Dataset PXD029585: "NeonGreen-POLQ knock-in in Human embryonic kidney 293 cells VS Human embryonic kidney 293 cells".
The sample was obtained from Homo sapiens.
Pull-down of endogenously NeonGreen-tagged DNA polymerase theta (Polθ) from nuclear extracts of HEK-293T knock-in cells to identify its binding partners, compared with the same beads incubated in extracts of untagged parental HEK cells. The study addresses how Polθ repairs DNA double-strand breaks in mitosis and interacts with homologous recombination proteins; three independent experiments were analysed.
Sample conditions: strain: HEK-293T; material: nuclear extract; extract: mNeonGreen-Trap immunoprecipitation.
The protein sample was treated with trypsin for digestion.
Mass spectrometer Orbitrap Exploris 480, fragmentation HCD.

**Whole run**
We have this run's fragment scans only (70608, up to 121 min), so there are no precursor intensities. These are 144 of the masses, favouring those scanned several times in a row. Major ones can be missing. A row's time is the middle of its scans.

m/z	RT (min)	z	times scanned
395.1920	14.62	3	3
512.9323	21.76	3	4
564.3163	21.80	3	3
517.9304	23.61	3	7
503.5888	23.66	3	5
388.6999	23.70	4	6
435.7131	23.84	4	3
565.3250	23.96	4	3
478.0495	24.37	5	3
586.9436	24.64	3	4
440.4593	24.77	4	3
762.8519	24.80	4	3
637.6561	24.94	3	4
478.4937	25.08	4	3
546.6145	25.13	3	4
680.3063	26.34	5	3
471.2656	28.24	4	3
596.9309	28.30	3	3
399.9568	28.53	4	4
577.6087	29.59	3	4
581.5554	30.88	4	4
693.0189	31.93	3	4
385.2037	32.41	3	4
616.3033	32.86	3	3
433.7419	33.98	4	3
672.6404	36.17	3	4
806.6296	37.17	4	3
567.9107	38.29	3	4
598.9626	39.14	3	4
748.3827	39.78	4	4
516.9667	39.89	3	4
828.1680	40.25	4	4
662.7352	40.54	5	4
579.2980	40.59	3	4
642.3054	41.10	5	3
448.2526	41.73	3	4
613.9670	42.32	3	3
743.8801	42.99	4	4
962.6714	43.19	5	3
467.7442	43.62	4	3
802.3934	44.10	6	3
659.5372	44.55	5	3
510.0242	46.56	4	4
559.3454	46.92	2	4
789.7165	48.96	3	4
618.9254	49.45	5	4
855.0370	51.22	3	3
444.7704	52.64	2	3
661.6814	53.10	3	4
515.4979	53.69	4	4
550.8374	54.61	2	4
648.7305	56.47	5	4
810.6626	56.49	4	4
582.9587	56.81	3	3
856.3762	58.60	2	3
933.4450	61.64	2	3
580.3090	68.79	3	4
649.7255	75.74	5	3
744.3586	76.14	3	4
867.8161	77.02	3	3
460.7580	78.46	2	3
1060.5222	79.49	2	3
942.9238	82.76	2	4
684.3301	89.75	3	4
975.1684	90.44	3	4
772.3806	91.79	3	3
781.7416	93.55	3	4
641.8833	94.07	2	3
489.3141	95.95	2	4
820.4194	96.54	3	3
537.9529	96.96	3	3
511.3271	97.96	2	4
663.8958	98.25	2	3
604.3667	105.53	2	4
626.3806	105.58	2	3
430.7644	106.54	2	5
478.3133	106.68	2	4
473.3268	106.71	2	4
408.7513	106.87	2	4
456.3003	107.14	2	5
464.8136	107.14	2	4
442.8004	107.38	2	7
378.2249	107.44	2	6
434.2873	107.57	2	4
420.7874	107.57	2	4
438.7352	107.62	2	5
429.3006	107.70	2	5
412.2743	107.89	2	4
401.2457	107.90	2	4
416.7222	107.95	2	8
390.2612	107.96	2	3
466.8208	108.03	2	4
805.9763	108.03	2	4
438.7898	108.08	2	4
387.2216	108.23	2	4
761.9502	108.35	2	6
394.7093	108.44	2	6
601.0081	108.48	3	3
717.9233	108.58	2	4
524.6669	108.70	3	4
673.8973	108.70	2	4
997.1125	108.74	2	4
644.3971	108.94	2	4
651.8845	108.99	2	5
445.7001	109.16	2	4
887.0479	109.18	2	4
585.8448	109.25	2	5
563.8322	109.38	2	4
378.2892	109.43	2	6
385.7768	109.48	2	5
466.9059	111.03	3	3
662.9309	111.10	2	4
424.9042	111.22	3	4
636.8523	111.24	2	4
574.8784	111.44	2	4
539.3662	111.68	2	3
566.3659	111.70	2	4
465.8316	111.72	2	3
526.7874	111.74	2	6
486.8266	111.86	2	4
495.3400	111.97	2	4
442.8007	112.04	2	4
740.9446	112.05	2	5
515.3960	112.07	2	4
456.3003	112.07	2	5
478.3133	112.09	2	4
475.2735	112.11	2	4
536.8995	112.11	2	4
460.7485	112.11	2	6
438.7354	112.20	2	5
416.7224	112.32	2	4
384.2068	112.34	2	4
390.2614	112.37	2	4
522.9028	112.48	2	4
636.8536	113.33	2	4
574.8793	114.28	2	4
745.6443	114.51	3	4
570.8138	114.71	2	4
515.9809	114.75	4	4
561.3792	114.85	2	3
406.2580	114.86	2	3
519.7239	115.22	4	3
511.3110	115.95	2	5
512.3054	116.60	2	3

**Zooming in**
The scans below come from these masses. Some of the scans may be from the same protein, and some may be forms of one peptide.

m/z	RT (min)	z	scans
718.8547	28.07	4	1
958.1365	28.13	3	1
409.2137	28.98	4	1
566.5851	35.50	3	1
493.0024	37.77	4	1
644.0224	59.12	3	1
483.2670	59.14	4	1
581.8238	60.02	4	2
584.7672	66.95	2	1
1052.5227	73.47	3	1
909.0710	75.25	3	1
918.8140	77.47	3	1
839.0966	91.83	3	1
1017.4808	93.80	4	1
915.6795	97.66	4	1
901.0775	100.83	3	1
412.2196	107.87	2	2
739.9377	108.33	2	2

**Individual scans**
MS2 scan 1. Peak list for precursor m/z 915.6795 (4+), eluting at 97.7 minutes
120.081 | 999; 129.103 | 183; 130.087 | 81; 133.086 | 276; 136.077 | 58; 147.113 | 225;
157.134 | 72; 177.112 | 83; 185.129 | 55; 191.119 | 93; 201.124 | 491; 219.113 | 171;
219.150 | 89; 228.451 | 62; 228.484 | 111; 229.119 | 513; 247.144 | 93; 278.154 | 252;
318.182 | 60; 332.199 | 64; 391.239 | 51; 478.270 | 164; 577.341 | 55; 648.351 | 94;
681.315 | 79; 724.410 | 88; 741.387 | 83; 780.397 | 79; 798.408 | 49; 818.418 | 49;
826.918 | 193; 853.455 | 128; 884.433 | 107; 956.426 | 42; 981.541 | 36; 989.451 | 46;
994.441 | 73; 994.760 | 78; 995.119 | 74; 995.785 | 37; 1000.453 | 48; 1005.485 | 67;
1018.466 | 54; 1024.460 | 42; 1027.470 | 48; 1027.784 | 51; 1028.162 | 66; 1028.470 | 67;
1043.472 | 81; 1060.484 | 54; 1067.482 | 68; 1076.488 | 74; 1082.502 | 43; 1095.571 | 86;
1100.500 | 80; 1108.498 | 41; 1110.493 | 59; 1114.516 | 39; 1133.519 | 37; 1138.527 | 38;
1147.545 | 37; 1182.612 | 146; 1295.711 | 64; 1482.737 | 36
Peak identities: 120.08 is immonium F; 229.12 is b2; 201.12 is a2; 278.15 is y2; 147.11 is y1; 826.92 is y15++; 129.10 is y1-H2O; 219.11 is FA internal; 478.27 is y4; 1182.61 is y10; 853.46 is y7; 884.43 is y16++; 648.35 is y11++; 191.12 is FA-CO internal; 247.14 is VF internal; 219.15 is VF-CO internal; 724.41 is y6; 1095.57 is y9; 741.39 is y13++; 130.09 is y1-NH3; 780.40 is b7; 681.32 is b6; 157.13 is AL-CO internal; 1028.47 is b28+++; 1295.71 is y11; 332.20 is FAL internal; 318.18 is VFA internal; 577.34 is y5; 185.13 is AL internal; 391.24 is y3; 798.41 is y14++; 818.42 is y15-NH3++; 1114.52 is y20-H2O++; 981.54 is y8
Best candidate: VELSDHVCDVVFALFDCDGNGELSNKEFVSIMK (99%)
From: Calcium uptake protein 1, mitochondrial (MICU1, Q9BPX6)

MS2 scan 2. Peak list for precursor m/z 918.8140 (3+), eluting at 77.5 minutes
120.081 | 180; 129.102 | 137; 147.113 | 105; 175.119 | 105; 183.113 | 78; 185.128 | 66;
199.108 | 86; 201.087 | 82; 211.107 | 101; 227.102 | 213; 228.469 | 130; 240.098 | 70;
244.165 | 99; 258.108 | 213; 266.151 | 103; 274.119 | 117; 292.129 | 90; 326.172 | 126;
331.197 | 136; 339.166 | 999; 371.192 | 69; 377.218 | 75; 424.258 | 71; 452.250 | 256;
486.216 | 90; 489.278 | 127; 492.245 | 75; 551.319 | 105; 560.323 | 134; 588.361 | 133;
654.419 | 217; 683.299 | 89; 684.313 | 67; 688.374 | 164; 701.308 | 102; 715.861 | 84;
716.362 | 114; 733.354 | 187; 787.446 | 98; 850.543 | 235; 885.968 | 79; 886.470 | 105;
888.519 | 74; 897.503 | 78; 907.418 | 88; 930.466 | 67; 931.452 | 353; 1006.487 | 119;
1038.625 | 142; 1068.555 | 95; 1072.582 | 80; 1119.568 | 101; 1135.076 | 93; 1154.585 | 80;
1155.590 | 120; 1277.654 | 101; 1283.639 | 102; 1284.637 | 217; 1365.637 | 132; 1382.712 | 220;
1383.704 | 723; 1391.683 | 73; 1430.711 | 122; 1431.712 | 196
Peak identities: 850.54 is y8; 654.42 is y6; 1038.63 is y10; 129.10 is y1-H2O; 331.20 is y3; 147.11 is y1; 244.17 is y2; 201.09 is b2; 930.47 is b8
Best candidate: AEMDLKELSESVQQQSTPVPLISPK (90%)
From: MYND-type zinc finger-containing chromatin reader ZMYND8 (ZMYND8, Q9ULU4)

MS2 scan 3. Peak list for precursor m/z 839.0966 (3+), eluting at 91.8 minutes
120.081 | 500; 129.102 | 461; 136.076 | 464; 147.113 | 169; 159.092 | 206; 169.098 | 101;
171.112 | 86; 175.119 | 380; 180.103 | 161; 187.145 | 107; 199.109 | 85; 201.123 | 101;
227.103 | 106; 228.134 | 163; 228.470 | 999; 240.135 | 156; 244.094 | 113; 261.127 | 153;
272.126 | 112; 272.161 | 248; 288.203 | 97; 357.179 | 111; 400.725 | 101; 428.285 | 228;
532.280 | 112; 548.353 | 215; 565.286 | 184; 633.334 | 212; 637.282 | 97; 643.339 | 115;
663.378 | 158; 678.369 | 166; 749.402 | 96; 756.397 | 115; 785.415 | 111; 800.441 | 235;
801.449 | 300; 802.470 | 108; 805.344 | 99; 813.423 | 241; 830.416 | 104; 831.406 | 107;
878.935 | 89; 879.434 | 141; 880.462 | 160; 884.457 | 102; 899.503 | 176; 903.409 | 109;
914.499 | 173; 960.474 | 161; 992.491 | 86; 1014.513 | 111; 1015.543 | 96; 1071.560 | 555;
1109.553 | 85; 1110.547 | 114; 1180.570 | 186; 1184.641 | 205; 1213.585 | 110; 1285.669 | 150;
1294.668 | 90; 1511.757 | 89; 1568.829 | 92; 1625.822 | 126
Peak identities: 1071.56 is y9; 120.08 is immonium F; 175.12 is y1; 272.16 is b3; 813.42 is y15++; 800.44 is y6; 548.35 is y4; 1184.64 is y10; 899.50 is y7; 663.38 is y5; 1285.67 is y11; 879.43 is y16++ iso1; 1625.82 is y15; 643.34 is y11++; 756.40 is y13++; 532.28 is b5; 272.13 is GDV internal; 400.73 is y6++; 288.20 is y2; 1568.83 is y14; 878.94 is y16++; 1511.76 is y13; 992.49 is y18++
Best candidate: TGILM[Oxidation]LNMGGPETLGDVHDFLLR (99%)
From: Ferrochelatase, mitochondrial (FECH, P22830)

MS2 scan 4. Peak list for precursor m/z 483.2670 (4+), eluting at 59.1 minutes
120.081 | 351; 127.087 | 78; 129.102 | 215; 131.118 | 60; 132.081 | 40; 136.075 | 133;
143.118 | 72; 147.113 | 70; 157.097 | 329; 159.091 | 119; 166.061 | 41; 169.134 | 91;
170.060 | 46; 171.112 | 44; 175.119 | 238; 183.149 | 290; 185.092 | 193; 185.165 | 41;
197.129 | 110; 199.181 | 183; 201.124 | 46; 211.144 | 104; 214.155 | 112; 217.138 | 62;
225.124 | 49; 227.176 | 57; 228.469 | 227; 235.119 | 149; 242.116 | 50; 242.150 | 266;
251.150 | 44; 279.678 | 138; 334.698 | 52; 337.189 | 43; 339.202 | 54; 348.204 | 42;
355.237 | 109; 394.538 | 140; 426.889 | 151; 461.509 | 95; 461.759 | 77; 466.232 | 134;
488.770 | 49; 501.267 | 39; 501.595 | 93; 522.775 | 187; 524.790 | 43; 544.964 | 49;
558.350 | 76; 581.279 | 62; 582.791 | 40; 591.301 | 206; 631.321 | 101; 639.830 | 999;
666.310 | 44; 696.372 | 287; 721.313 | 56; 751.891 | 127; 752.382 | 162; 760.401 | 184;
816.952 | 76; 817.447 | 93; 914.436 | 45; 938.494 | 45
Peak identities: 639.83 is y10++; 157.10 is a2; 183.15 is PL-CO internal; 696.37 is y11++; 242.15 is LQ internal; 175.12 is y1; 591.30 is y9++; 185.09 is b2; 522.78 is y8++; 760.40 is y12++; 199.18 is LL-CO internal; 426.89 is y10+++; 235.12 is PH internal; 394.54 is y9+++; 279.68 is y4++; 466.23 is y7++; 751.89 is y12-NH3++; 214.16 is LQ-CO internal; 211.14 is PL internal; 631.32 is y10-NH3++; 461.51 is y15++++; 461.76 is y15++++ iso1; 558.35 is y4; 227.18 is LL internal; 721.31 is PHIEED internal; 339.20 is QLP internal; 544.96 is y13+++; 914.44 is y7-NH3; 251.15 is HI internal; 337.19 is y5++; 348.20 is LPH internal; 582.79 is y9-NH3++
Best candidate: SPLLQLPHIEEDNLRR (99%)
From: Translocation protein SEC63 homolog (SEC63, Q9UGP8)

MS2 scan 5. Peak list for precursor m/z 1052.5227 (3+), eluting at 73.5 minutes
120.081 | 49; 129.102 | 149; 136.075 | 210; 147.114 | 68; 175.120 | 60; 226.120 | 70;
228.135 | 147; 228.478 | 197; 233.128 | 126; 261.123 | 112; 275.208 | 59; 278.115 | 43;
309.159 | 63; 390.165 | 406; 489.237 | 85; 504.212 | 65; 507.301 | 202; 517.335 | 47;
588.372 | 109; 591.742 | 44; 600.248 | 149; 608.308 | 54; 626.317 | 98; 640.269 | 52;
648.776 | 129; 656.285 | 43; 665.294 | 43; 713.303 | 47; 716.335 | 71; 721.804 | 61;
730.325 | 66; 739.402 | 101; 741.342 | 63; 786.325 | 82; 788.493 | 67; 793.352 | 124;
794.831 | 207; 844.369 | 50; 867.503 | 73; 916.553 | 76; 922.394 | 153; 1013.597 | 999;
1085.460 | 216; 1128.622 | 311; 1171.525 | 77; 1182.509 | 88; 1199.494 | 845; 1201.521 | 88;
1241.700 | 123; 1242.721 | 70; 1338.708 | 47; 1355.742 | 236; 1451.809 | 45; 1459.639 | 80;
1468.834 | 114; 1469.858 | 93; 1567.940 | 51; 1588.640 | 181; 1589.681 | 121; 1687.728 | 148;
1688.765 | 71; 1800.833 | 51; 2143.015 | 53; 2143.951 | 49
Peak identities: 1013.60 is y10; 1199.49 is b9; 390.17 is PYE internal; 1128.62 is y11; 1355.74 is y13; 1085.46 is b8; 136.08 is immonium Y; 794.83 is b12++; 507.30 is y10++; 1588.64 is b12; 922.39 is b7; 129.10 is y1-H2O; 600.25 is b9++; 1687.73 is b13; 228.14 is LN internal; 648.78 is b10++; 233.13 is PY-CO internal; 793.35 is b6; 1241.70 is y12; 1468.83 is y14; 261.12 is PY internal; 588.37 is y5; 489.24 is PYEV internal; 786.33 is b12-NH3++; 1459.64 is b11; 916.55 is y9; 226.12 is PGA internal; 147.11 is y1; 788.49 is y7; 504.21 is EYNP internal; 721.80 is b11-NH3++; 275.21 is y2; 640.27 is b10-NH3++; 1800.83 is b14; 844.37 is b13++; 1338.71 is y13-NH3; 517.34 is y4; 1451.81 is y14-NH3; 591.74 is b9-NH3++; 278.12 is YN internal; 665.29 is b5
Best candidate: TDREYQEYNPYEVLNLDPGATVAEIKK (99%)
From: Translocation protein SEC63 homolog (SEC63, Q9UGP8)

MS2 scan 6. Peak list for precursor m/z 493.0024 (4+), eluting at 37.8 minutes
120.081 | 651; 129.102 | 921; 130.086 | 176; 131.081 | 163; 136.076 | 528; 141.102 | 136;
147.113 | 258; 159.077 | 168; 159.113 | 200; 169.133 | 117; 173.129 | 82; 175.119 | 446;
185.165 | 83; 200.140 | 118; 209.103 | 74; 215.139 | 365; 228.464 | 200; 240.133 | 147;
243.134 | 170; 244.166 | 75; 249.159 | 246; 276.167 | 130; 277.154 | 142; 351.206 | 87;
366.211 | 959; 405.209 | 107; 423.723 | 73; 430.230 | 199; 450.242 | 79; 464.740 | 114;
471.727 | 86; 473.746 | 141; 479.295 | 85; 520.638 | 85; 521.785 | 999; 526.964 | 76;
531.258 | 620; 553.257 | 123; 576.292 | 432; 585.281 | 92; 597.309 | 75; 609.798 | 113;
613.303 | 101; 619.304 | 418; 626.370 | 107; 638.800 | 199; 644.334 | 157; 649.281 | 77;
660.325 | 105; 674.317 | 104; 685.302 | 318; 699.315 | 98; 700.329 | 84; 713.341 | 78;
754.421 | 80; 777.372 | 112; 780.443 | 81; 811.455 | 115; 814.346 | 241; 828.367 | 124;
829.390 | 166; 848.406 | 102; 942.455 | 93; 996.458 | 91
Peak identities: 521.79 is y9++; 366.21 is y6++; 120.08 is immonium F; 175.12 is y1; 576.29 is y14+++; 619.30 is y15+++; 215.14 is a2; 243.13 is b2; 405.21 is y3; 423.72 is y7++
Best candidate: LEFERHDPVDGRITER (90%)
From: Calcium uptake protein 1, mitochondrial (MICU1, Q9BPX6)

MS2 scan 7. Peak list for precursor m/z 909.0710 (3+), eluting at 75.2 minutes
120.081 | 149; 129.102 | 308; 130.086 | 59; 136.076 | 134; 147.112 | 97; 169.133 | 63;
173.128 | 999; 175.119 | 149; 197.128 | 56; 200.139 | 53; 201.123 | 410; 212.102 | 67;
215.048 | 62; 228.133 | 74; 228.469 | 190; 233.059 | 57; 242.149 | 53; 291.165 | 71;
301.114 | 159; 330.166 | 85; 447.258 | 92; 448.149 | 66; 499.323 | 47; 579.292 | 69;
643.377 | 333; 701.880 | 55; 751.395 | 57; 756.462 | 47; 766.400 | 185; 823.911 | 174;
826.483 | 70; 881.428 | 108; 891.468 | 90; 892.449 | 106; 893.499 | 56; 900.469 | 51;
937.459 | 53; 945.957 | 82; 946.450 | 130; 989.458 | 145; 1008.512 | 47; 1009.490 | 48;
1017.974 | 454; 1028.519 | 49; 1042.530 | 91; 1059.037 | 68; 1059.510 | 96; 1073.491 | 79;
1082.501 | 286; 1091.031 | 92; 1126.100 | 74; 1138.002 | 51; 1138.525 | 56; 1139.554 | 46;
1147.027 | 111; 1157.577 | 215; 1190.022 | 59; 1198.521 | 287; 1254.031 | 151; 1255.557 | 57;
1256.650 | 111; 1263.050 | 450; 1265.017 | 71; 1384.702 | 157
Peak identities: 173.13 is a2; 1017.97 is y18++; 1263.05 is y22++; 201.12 is b2; 1198.52 is y21++; 1082.50 is y19++; 766.40 is y13++; 823.91 is y14++; 1254.03 is y22-H2O++; 175.12 is y1; 989.46 is y17++; 946.45 is y16++ iso1; 1147.03 is y20++; 881.43 is y15++; 330.17 is b3; 945.96 is y16++; 1073.49 is y19-H2O++; 215.05 is EC-H2O internal; 1190.02 is y21-NH3++; 233.06 is EC internal; 701.88 is y12++; 900.47 is y8-NH3; 1138.00 is y20-H2O++; 1028.52 is y9-H2O
Best candidate: TVECEEGSEDDESLREMVELAAQR (99%)
From: Cleavage and polyadenylation specificity factor subunit 3 (CPSF3, Q9UKF6)

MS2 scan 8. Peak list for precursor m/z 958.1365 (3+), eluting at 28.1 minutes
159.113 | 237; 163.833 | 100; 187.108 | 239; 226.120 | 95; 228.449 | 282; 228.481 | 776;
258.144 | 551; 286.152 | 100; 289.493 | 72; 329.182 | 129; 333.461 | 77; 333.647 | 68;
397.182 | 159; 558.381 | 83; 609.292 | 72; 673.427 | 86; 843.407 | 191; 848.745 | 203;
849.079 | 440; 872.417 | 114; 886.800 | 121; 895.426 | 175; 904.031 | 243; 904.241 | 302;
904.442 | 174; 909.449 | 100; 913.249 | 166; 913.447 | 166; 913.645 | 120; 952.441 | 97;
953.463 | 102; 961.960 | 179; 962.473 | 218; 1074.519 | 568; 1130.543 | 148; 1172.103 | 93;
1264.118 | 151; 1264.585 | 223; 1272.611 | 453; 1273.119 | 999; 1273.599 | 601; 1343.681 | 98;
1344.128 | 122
Peak identities: 1074.52 is y18++; 258.14 is b3; 1272.61 is b13; 187.11 is b2; 159.11 is a2; 961.96 is y16++; 904.44 is y15-H2O++; 913.45 is y15++; 397.18 is PGNQ internal; 1264.12 is y22-NH3++; 329.18 is b4; 872.42 is y23+++; 953.46 is y16-NH3++; 226.12 is APG internal; 558.38 is y4
Best candidate: SVAAPGNQPQPQPQQQSPEDDDRKVR (90%)
From: Basic leucine zipper transcriptional factor ATF-like 3 (BATF3, Q9NR55)

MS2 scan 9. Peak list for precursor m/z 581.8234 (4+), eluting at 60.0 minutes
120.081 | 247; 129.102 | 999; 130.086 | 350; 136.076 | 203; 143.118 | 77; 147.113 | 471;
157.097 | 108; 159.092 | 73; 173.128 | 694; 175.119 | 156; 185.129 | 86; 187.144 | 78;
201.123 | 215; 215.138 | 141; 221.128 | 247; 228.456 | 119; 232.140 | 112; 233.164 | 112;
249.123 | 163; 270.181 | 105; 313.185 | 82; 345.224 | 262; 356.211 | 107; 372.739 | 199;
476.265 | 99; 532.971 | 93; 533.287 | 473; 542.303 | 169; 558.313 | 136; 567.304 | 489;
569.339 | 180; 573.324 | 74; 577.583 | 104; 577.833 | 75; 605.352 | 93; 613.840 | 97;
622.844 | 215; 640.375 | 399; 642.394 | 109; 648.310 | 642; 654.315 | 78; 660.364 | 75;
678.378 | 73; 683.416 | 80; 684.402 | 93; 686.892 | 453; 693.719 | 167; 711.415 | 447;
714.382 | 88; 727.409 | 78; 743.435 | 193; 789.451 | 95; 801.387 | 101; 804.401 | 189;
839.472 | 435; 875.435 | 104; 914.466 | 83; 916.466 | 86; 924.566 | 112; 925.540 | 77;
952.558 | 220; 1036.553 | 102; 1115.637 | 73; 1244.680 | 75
Peak identities: 173.13 is a2; 648.31 is y6; 533.29 is y5; 345.22 is y3; 201.12 is b2; 804.40 is y8; 175.12 is y1; 232.14 is y2; 642.39 is b6; 875.44 is y9; 476.27 is y4; 789.45 is b16++; 313.19 is b6-NH3++
Best candidate: SLTLARPLKEPSGVAGVDGMLGR (99%)
From: ATP-dependent RNA helicase DDX54 (DDX54, Q8TDD1)

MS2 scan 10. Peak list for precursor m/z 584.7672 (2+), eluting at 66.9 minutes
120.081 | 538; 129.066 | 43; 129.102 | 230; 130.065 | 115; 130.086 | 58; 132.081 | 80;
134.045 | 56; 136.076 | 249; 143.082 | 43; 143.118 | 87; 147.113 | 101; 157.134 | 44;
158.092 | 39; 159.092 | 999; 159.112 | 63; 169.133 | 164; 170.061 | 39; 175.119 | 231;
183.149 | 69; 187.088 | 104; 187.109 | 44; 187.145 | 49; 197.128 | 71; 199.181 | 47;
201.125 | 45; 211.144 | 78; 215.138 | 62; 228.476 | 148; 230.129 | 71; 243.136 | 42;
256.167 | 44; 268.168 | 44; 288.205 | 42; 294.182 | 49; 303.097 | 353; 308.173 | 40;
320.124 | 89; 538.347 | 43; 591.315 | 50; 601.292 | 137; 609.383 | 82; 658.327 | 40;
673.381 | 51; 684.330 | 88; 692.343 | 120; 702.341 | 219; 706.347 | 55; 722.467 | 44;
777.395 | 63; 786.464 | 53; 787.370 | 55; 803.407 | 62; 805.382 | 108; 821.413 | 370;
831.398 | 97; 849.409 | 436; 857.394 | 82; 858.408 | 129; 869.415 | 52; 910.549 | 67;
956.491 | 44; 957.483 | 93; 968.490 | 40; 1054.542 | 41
Peak identities: 159.09 is immonium W; 120.08 is immonium F; 849.41 is b7; 821.41 is a7; 702.34 is b6; 601.29 is b5; 831.40 is b7-H2O; 320.12 is y2; 684.33 is b6-H2O; 134.05 is y1
Best candidate: ESRLDTFWD (99%)
From: MYND-type zinc finger-containing chromatin reader ZMYND8 (ZMYND8, Q9ULU4)

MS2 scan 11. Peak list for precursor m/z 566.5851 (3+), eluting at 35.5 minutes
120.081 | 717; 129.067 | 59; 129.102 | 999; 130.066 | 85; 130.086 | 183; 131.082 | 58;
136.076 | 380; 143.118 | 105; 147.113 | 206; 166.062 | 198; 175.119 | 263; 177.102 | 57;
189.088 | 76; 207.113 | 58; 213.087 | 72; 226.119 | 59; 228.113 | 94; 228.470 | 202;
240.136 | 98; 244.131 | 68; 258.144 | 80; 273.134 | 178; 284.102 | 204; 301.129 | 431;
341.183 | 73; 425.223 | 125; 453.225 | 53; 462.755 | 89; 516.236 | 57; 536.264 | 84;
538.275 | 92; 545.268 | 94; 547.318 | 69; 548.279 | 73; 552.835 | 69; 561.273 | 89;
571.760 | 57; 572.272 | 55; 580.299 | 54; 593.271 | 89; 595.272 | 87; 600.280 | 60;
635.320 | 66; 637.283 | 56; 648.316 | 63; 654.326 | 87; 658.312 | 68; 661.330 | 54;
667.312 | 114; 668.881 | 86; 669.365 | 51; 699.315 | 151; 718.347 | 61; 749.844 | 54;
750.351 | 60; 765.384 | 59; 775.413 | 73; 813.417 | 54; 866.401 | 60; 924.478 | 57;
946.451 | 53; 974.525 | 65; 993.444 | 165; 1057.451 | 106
Peak identities: 120.08 is immonium F; 301.13 is b2; 136.08 is immonium Y; 175.12 is y1; 273.13 is a2; 993.44 is y9-CH4SO; 699.32 is y12++; 667.31 is y12-CH4SO++; 1057.45 is y9; 561.27 is y10-CH4SO++; 593.27 is y10++; 536.26 is y4-CH4SO; 341.18 is PDK internal; 453.23 is y3
Best candidate: YHPDKGGDEVM[Oxidation]FMR (85%) / YHPDKGGDEVMFM[Oxidation]R (5%)
From: Translocation protein SEC63 homolog (SEC63, Q9UGP8)

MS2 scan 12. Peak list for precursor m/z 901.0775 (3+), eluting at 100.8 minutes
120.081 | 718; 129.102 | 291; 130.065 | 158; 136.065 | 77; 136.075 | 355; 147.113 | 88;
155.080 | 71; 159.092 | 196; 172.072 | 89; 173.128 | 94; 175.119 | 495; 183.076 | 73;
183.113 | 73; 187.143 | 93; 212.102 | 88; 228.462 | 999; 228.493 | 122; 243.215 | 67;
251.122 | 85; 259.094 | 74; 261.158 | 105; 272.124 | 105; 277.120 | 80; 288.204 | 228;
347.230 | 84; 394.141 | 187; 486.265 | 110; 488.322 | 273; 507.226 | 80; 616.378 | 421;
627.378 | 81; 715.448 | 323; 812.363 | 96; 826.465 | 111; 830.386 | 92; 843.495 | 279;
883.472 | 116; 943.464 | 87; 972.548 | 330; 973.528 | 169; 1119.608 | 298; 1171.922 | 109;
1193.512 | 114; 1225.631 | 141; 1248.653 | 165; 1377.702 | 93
Peak identities: 120.08 is immonium F; 175.12 is y1; 616.38 is y5; 972.55 is y8; 715.45 is y6; 1119.61 is y9; 843.50 is y7; 488.32 is y4; 288.20 is y2; 394.14 is b3; 1248.65 is y10; 826.47 is y7-NH3; 1377.70 is y11; 172.07 is NG internal; 251.12 is a2; 277.12 is EF internal; 507.23 is b4; 259.09 is EE internal
Best candidate: MFDLNGDGEVDMEEFEQVQSIIR (99%)
From: Calcium uptake protein 1, mitochondrial (MICU1, Q9BPX6)

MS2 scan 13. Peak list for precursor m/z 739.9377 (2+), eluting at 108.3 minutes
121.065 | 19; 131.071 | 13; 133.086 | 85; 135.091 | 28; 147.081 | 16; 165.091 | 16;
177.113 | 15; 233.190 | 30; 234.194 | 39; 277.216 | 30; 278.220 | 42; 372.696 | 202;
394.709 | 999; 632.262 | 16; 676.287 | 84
Peak identities: none made
Best candidate: unidentified

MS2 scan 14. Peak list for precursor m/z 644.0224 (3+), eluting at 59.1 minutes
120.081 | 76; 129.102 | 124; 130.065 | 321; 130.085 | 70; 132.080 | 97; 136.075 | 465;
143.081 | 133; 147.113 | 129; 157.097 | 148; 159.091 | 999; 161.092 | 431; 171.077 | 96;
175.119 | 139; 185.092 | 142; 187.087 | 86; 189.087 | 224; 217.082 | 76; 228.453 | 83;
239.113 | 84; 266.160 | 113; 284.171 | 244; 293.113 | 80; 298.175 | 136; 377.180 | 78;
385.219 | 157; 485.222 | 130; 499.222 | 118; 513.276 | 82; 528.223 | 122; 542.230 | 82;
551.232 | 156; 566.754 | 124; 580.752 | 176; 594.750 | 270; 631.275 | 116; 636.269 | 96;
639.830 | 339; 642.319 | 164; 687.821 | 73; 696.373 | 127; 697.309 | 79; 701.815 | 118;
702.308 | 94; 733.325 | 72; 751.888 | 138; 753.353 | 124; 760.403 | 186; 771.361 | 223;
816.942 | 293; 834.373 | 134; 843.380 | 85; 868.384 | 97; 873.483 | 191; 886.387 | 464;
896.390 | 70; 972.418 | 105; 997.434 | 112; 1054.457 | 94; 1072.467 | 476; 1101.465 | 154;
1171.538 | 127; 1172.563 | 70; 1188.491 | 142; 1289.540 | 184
The same neutral mass as scan 4, at another charge and at about the same time. Recurring here: that scan's b2, y1, y10++, y11++ and y12++.
Peak identities: 639.83 is y10++; 816.94 is y13++; 873.48 is y14++; 760.40 is y12++; 157.10 is a2; 185.09 is b2; 175.12 is y1; 751.89 is y12-NH3++; 298.18 is b3; 696.37 is y11++
Best candidate: SPLLQLPHIEEDNLRR (90%)
From: Translocation protein SEC63 homolog (SEC63, Q9UGP8)

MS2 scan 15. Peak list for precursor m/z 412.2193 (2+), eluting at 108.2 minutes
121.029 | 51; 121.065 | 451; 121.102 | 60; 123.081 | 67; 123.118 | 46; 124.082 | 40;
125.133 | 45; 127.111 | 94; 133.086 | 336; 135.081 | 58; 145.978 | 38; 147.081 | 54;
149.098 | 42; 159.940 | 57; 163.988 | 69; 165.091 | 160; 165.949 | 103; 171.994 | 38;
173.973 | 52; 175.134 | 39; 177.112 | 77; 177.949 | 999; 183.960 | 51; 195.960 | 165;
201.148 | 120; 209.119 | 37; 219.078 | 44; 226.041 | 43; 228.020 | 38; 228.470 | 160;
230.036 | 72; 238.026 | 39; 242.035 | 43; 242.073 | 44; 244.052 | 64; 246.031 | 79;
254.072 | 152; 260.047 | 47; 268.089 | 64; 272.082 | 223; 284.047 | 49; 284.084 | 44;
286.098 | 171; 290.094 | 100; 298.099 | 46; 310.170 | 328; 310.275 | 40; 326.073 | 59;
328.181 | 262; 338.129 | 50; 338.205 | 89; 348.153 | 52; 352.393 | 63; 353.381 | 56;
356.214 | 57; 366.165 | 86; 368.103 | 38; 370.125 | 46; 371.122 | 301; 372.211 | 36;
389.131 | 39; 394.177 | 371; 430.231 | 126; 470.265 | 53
Peak identities: none made
Best candidate: no peptide assigned

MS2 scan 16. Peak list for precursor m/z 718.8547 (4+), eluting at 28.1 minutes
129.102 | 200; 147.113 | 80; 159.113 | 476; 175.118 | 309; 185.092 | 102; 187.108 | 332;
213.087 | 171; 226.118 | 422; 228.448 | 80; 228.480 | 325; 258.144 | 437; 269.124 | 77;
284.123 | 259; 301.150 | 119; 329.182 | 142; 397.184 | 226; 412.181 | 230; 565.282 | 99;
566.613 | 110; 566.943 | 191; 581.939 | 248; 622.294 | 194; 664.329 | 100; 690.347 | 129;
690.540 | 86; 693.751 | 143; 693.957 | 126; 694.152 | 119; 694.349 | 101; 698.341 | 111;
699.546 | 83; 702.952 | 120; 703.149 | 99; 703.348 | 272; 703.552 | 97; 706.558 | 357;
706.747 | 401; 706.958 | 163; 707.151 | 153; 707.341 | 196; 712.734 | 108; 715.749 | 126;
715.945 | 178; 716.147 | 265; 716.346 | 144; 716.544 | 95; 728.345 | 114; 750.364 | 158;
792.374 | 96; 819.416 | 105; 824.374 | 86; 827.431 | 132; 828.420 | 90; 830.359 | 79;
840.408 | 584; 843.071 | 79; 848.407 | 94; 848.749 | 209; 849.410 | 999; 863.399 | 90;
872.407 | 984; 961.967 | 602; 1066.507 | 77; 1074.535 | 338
Same neutral mass as scan 8, at another charge and at about the same time. The peaks in common include that scan's b2, b3, b4, y16++ and y18++.
Peak identities: 849.41 is y14++; 961.97 is y16++; 840.41 is y14-H2O++; 159.11 is a2; 258.14 is b3; 226.12 is QP internal; 1074.54 is y18++; 187.11 is b2; 175.12 is y1; 397.18 is PGNQ internal; 848.75 is y22+++; 707.34 is b8-H2O; 622.29 is PGNQPQ internal; 566.94 is y14+++ iso1; 329.18 is b4; 728.35 is y12-NH3++; 566.61 is y14+++; 185.09 is SP internal; 565.28 is y9++; 792.37 is y13-NH3++; 269.12 is PGN internal
Best candidate: SVAAPGNQPQPQPQQQSPEDDDRKVR (90%)
From: Basic leucine zipper transcriptional factor ATF-like 3 (BATF3, Q9NR55)

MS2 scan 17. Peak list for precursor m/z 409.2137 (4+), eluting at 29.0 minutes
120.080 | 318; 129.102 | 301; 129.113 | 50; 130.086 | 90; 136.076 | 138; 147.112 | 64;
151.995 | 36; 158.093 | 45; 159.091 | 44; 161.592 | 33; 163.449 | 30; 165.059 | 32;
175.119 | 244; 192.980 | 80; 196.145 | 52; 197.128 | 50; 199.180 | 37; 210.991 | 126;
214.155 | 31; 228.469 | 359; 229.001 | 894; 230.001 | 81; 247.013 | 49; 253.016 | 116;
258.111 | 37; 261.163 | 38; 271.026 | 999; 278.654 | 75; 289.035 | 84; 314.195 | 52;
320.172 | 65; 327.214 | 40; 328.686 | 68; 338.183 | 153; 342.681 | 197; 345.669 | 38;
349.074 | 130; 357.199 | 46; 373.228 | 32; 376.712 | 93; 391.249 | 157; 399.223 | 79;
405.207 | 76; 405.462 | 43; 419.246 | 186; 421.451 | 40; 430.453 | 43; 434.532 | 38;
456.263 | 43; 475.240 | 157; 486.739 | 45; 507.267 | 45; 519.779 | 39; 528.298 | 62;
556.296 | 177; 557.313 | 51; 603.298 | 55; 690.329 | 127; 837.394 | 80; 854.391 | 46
Peak identities: 120.08 is immonium F; 175.12 is y1; 342.68 is b5++; 419.25 is b3; 556.30 is b4; 475.24 is y3; 391.25 is a3; 338.18 is y2; 136.08 is immonium Y; 690.33 is y5; 837.39 is y6; 399.22 is b6++; 278.65 is b4++; 320.17 is b2; 603.30 is y4; 129.11 is a1; 507.27 is b8-H2O++; 158.09 is y1-NH3; 345.67 is y5++
Best candidate: RYVHQLFSQHYR (99%)
From: Ras-related protein Rab-32 (RAB32, Q13637)

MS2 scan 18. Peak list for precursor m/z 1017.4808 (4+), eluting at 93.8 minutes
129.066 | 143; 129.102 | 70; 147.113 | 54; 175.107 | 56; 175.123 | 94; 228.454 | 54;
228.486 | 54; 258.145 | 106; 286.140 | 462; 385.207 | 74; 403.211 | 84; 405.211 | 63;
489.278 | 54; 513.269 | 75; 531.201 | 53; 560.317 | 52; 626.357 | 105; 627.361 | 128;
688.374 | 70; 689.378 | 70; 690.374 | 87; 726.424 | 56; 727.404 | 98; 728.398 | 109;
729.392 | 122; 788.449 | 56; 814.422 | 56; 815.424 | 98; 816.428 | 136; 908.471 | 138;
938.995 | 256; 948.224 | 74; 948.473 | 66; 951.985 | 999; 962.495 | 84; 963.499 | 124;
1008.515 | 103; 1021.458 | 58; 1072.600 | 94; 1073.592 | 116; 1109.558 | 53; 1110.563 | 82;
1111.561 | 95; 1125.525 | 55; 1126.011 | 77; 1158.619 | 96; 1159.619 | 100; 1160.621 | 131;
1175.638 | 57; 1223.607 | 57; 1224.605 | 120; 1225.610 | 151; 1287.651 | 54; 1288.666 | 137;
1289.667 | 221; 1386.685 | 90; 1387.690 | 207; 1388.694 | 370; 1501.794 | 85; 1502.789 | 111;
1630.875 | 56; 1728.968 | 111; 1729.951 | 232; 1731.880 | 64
Peak identities: none made
Best candidate: no confident match

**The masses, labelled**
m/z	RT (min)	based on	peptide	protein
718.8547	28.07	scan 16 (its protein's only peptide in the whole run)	SVAAPGNQPQPQPQQQSPEDDDRKVR	BATF3 (rests on one peptide)
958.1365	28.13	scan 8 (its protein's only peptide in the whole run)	SVAAPGNQPQPQPQQQSPEDDDRKVR	BATF3 (rests on one peptide)
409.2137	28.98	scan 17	RYVHQLFSQHYR	RAB32
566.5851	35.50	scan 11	YHPDKGGDEVM[Oxidation]FMR (site uncertain)	SEC63
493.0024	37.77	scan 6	LEFERHDPVDGRITER	MICU1
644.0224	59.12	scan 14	SPLLQLPHIEEDNLRR	SEC63
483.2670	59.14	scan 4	SPLLQLPHIEEDNLRR	SEC63
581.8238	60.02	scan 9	SLTLARPLKEPSGVAGVDGMLGR	DDX54
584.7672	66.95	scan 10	ESRLDTFWD	ZMYND8
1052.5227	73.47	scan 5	TDREYQEYNPYEVLNLDPGATVAEIKK	SEC63
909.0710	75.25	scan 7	TVECEEGSEDDESLREMVELAAQR	CPSF3
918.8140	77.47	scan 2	AEMDLKELSESVQQQSTPVPLISPK	ZMYND8
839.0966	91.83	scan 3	TGILM[Oxidation]LNMGGPETLGDVHDFLLR	FECH
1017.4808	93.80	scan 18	unknown	-
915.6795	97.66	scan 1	VELSDHVCDVVFALFDCDGNGELSNKEFVSIMK	MICU1
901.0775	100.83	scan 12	MFDLNGDGEVDMEEFEQVQSIIR	MICU1
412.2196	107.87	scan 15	unknown	-
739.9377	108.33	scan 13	unknown	-

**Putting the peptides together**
- Scans 1, 6 and 12: 3 peptides of Calcium uptake protein 1, mitochondrial (MICU1, Q9BPX6). These scans cover residues 229-251, 310-325 and 406-438 of its 476 residues.
- Scans 2 and 10: 2 peptides of MYND-type zinc finger-containing chromatin reader ZMYND8 (ZMYND8, Q9ULU4). These scans cover residues 525-549 and 1178-1186 of its 1186 residues.
- Scans 4, 5, 11 and 14: 3 peptides of Translocation protein SEC63 homolog (SEC63, Q9UGP8). These scans cover residues 96-122, 131-144 and 382-397 of its 760 residues.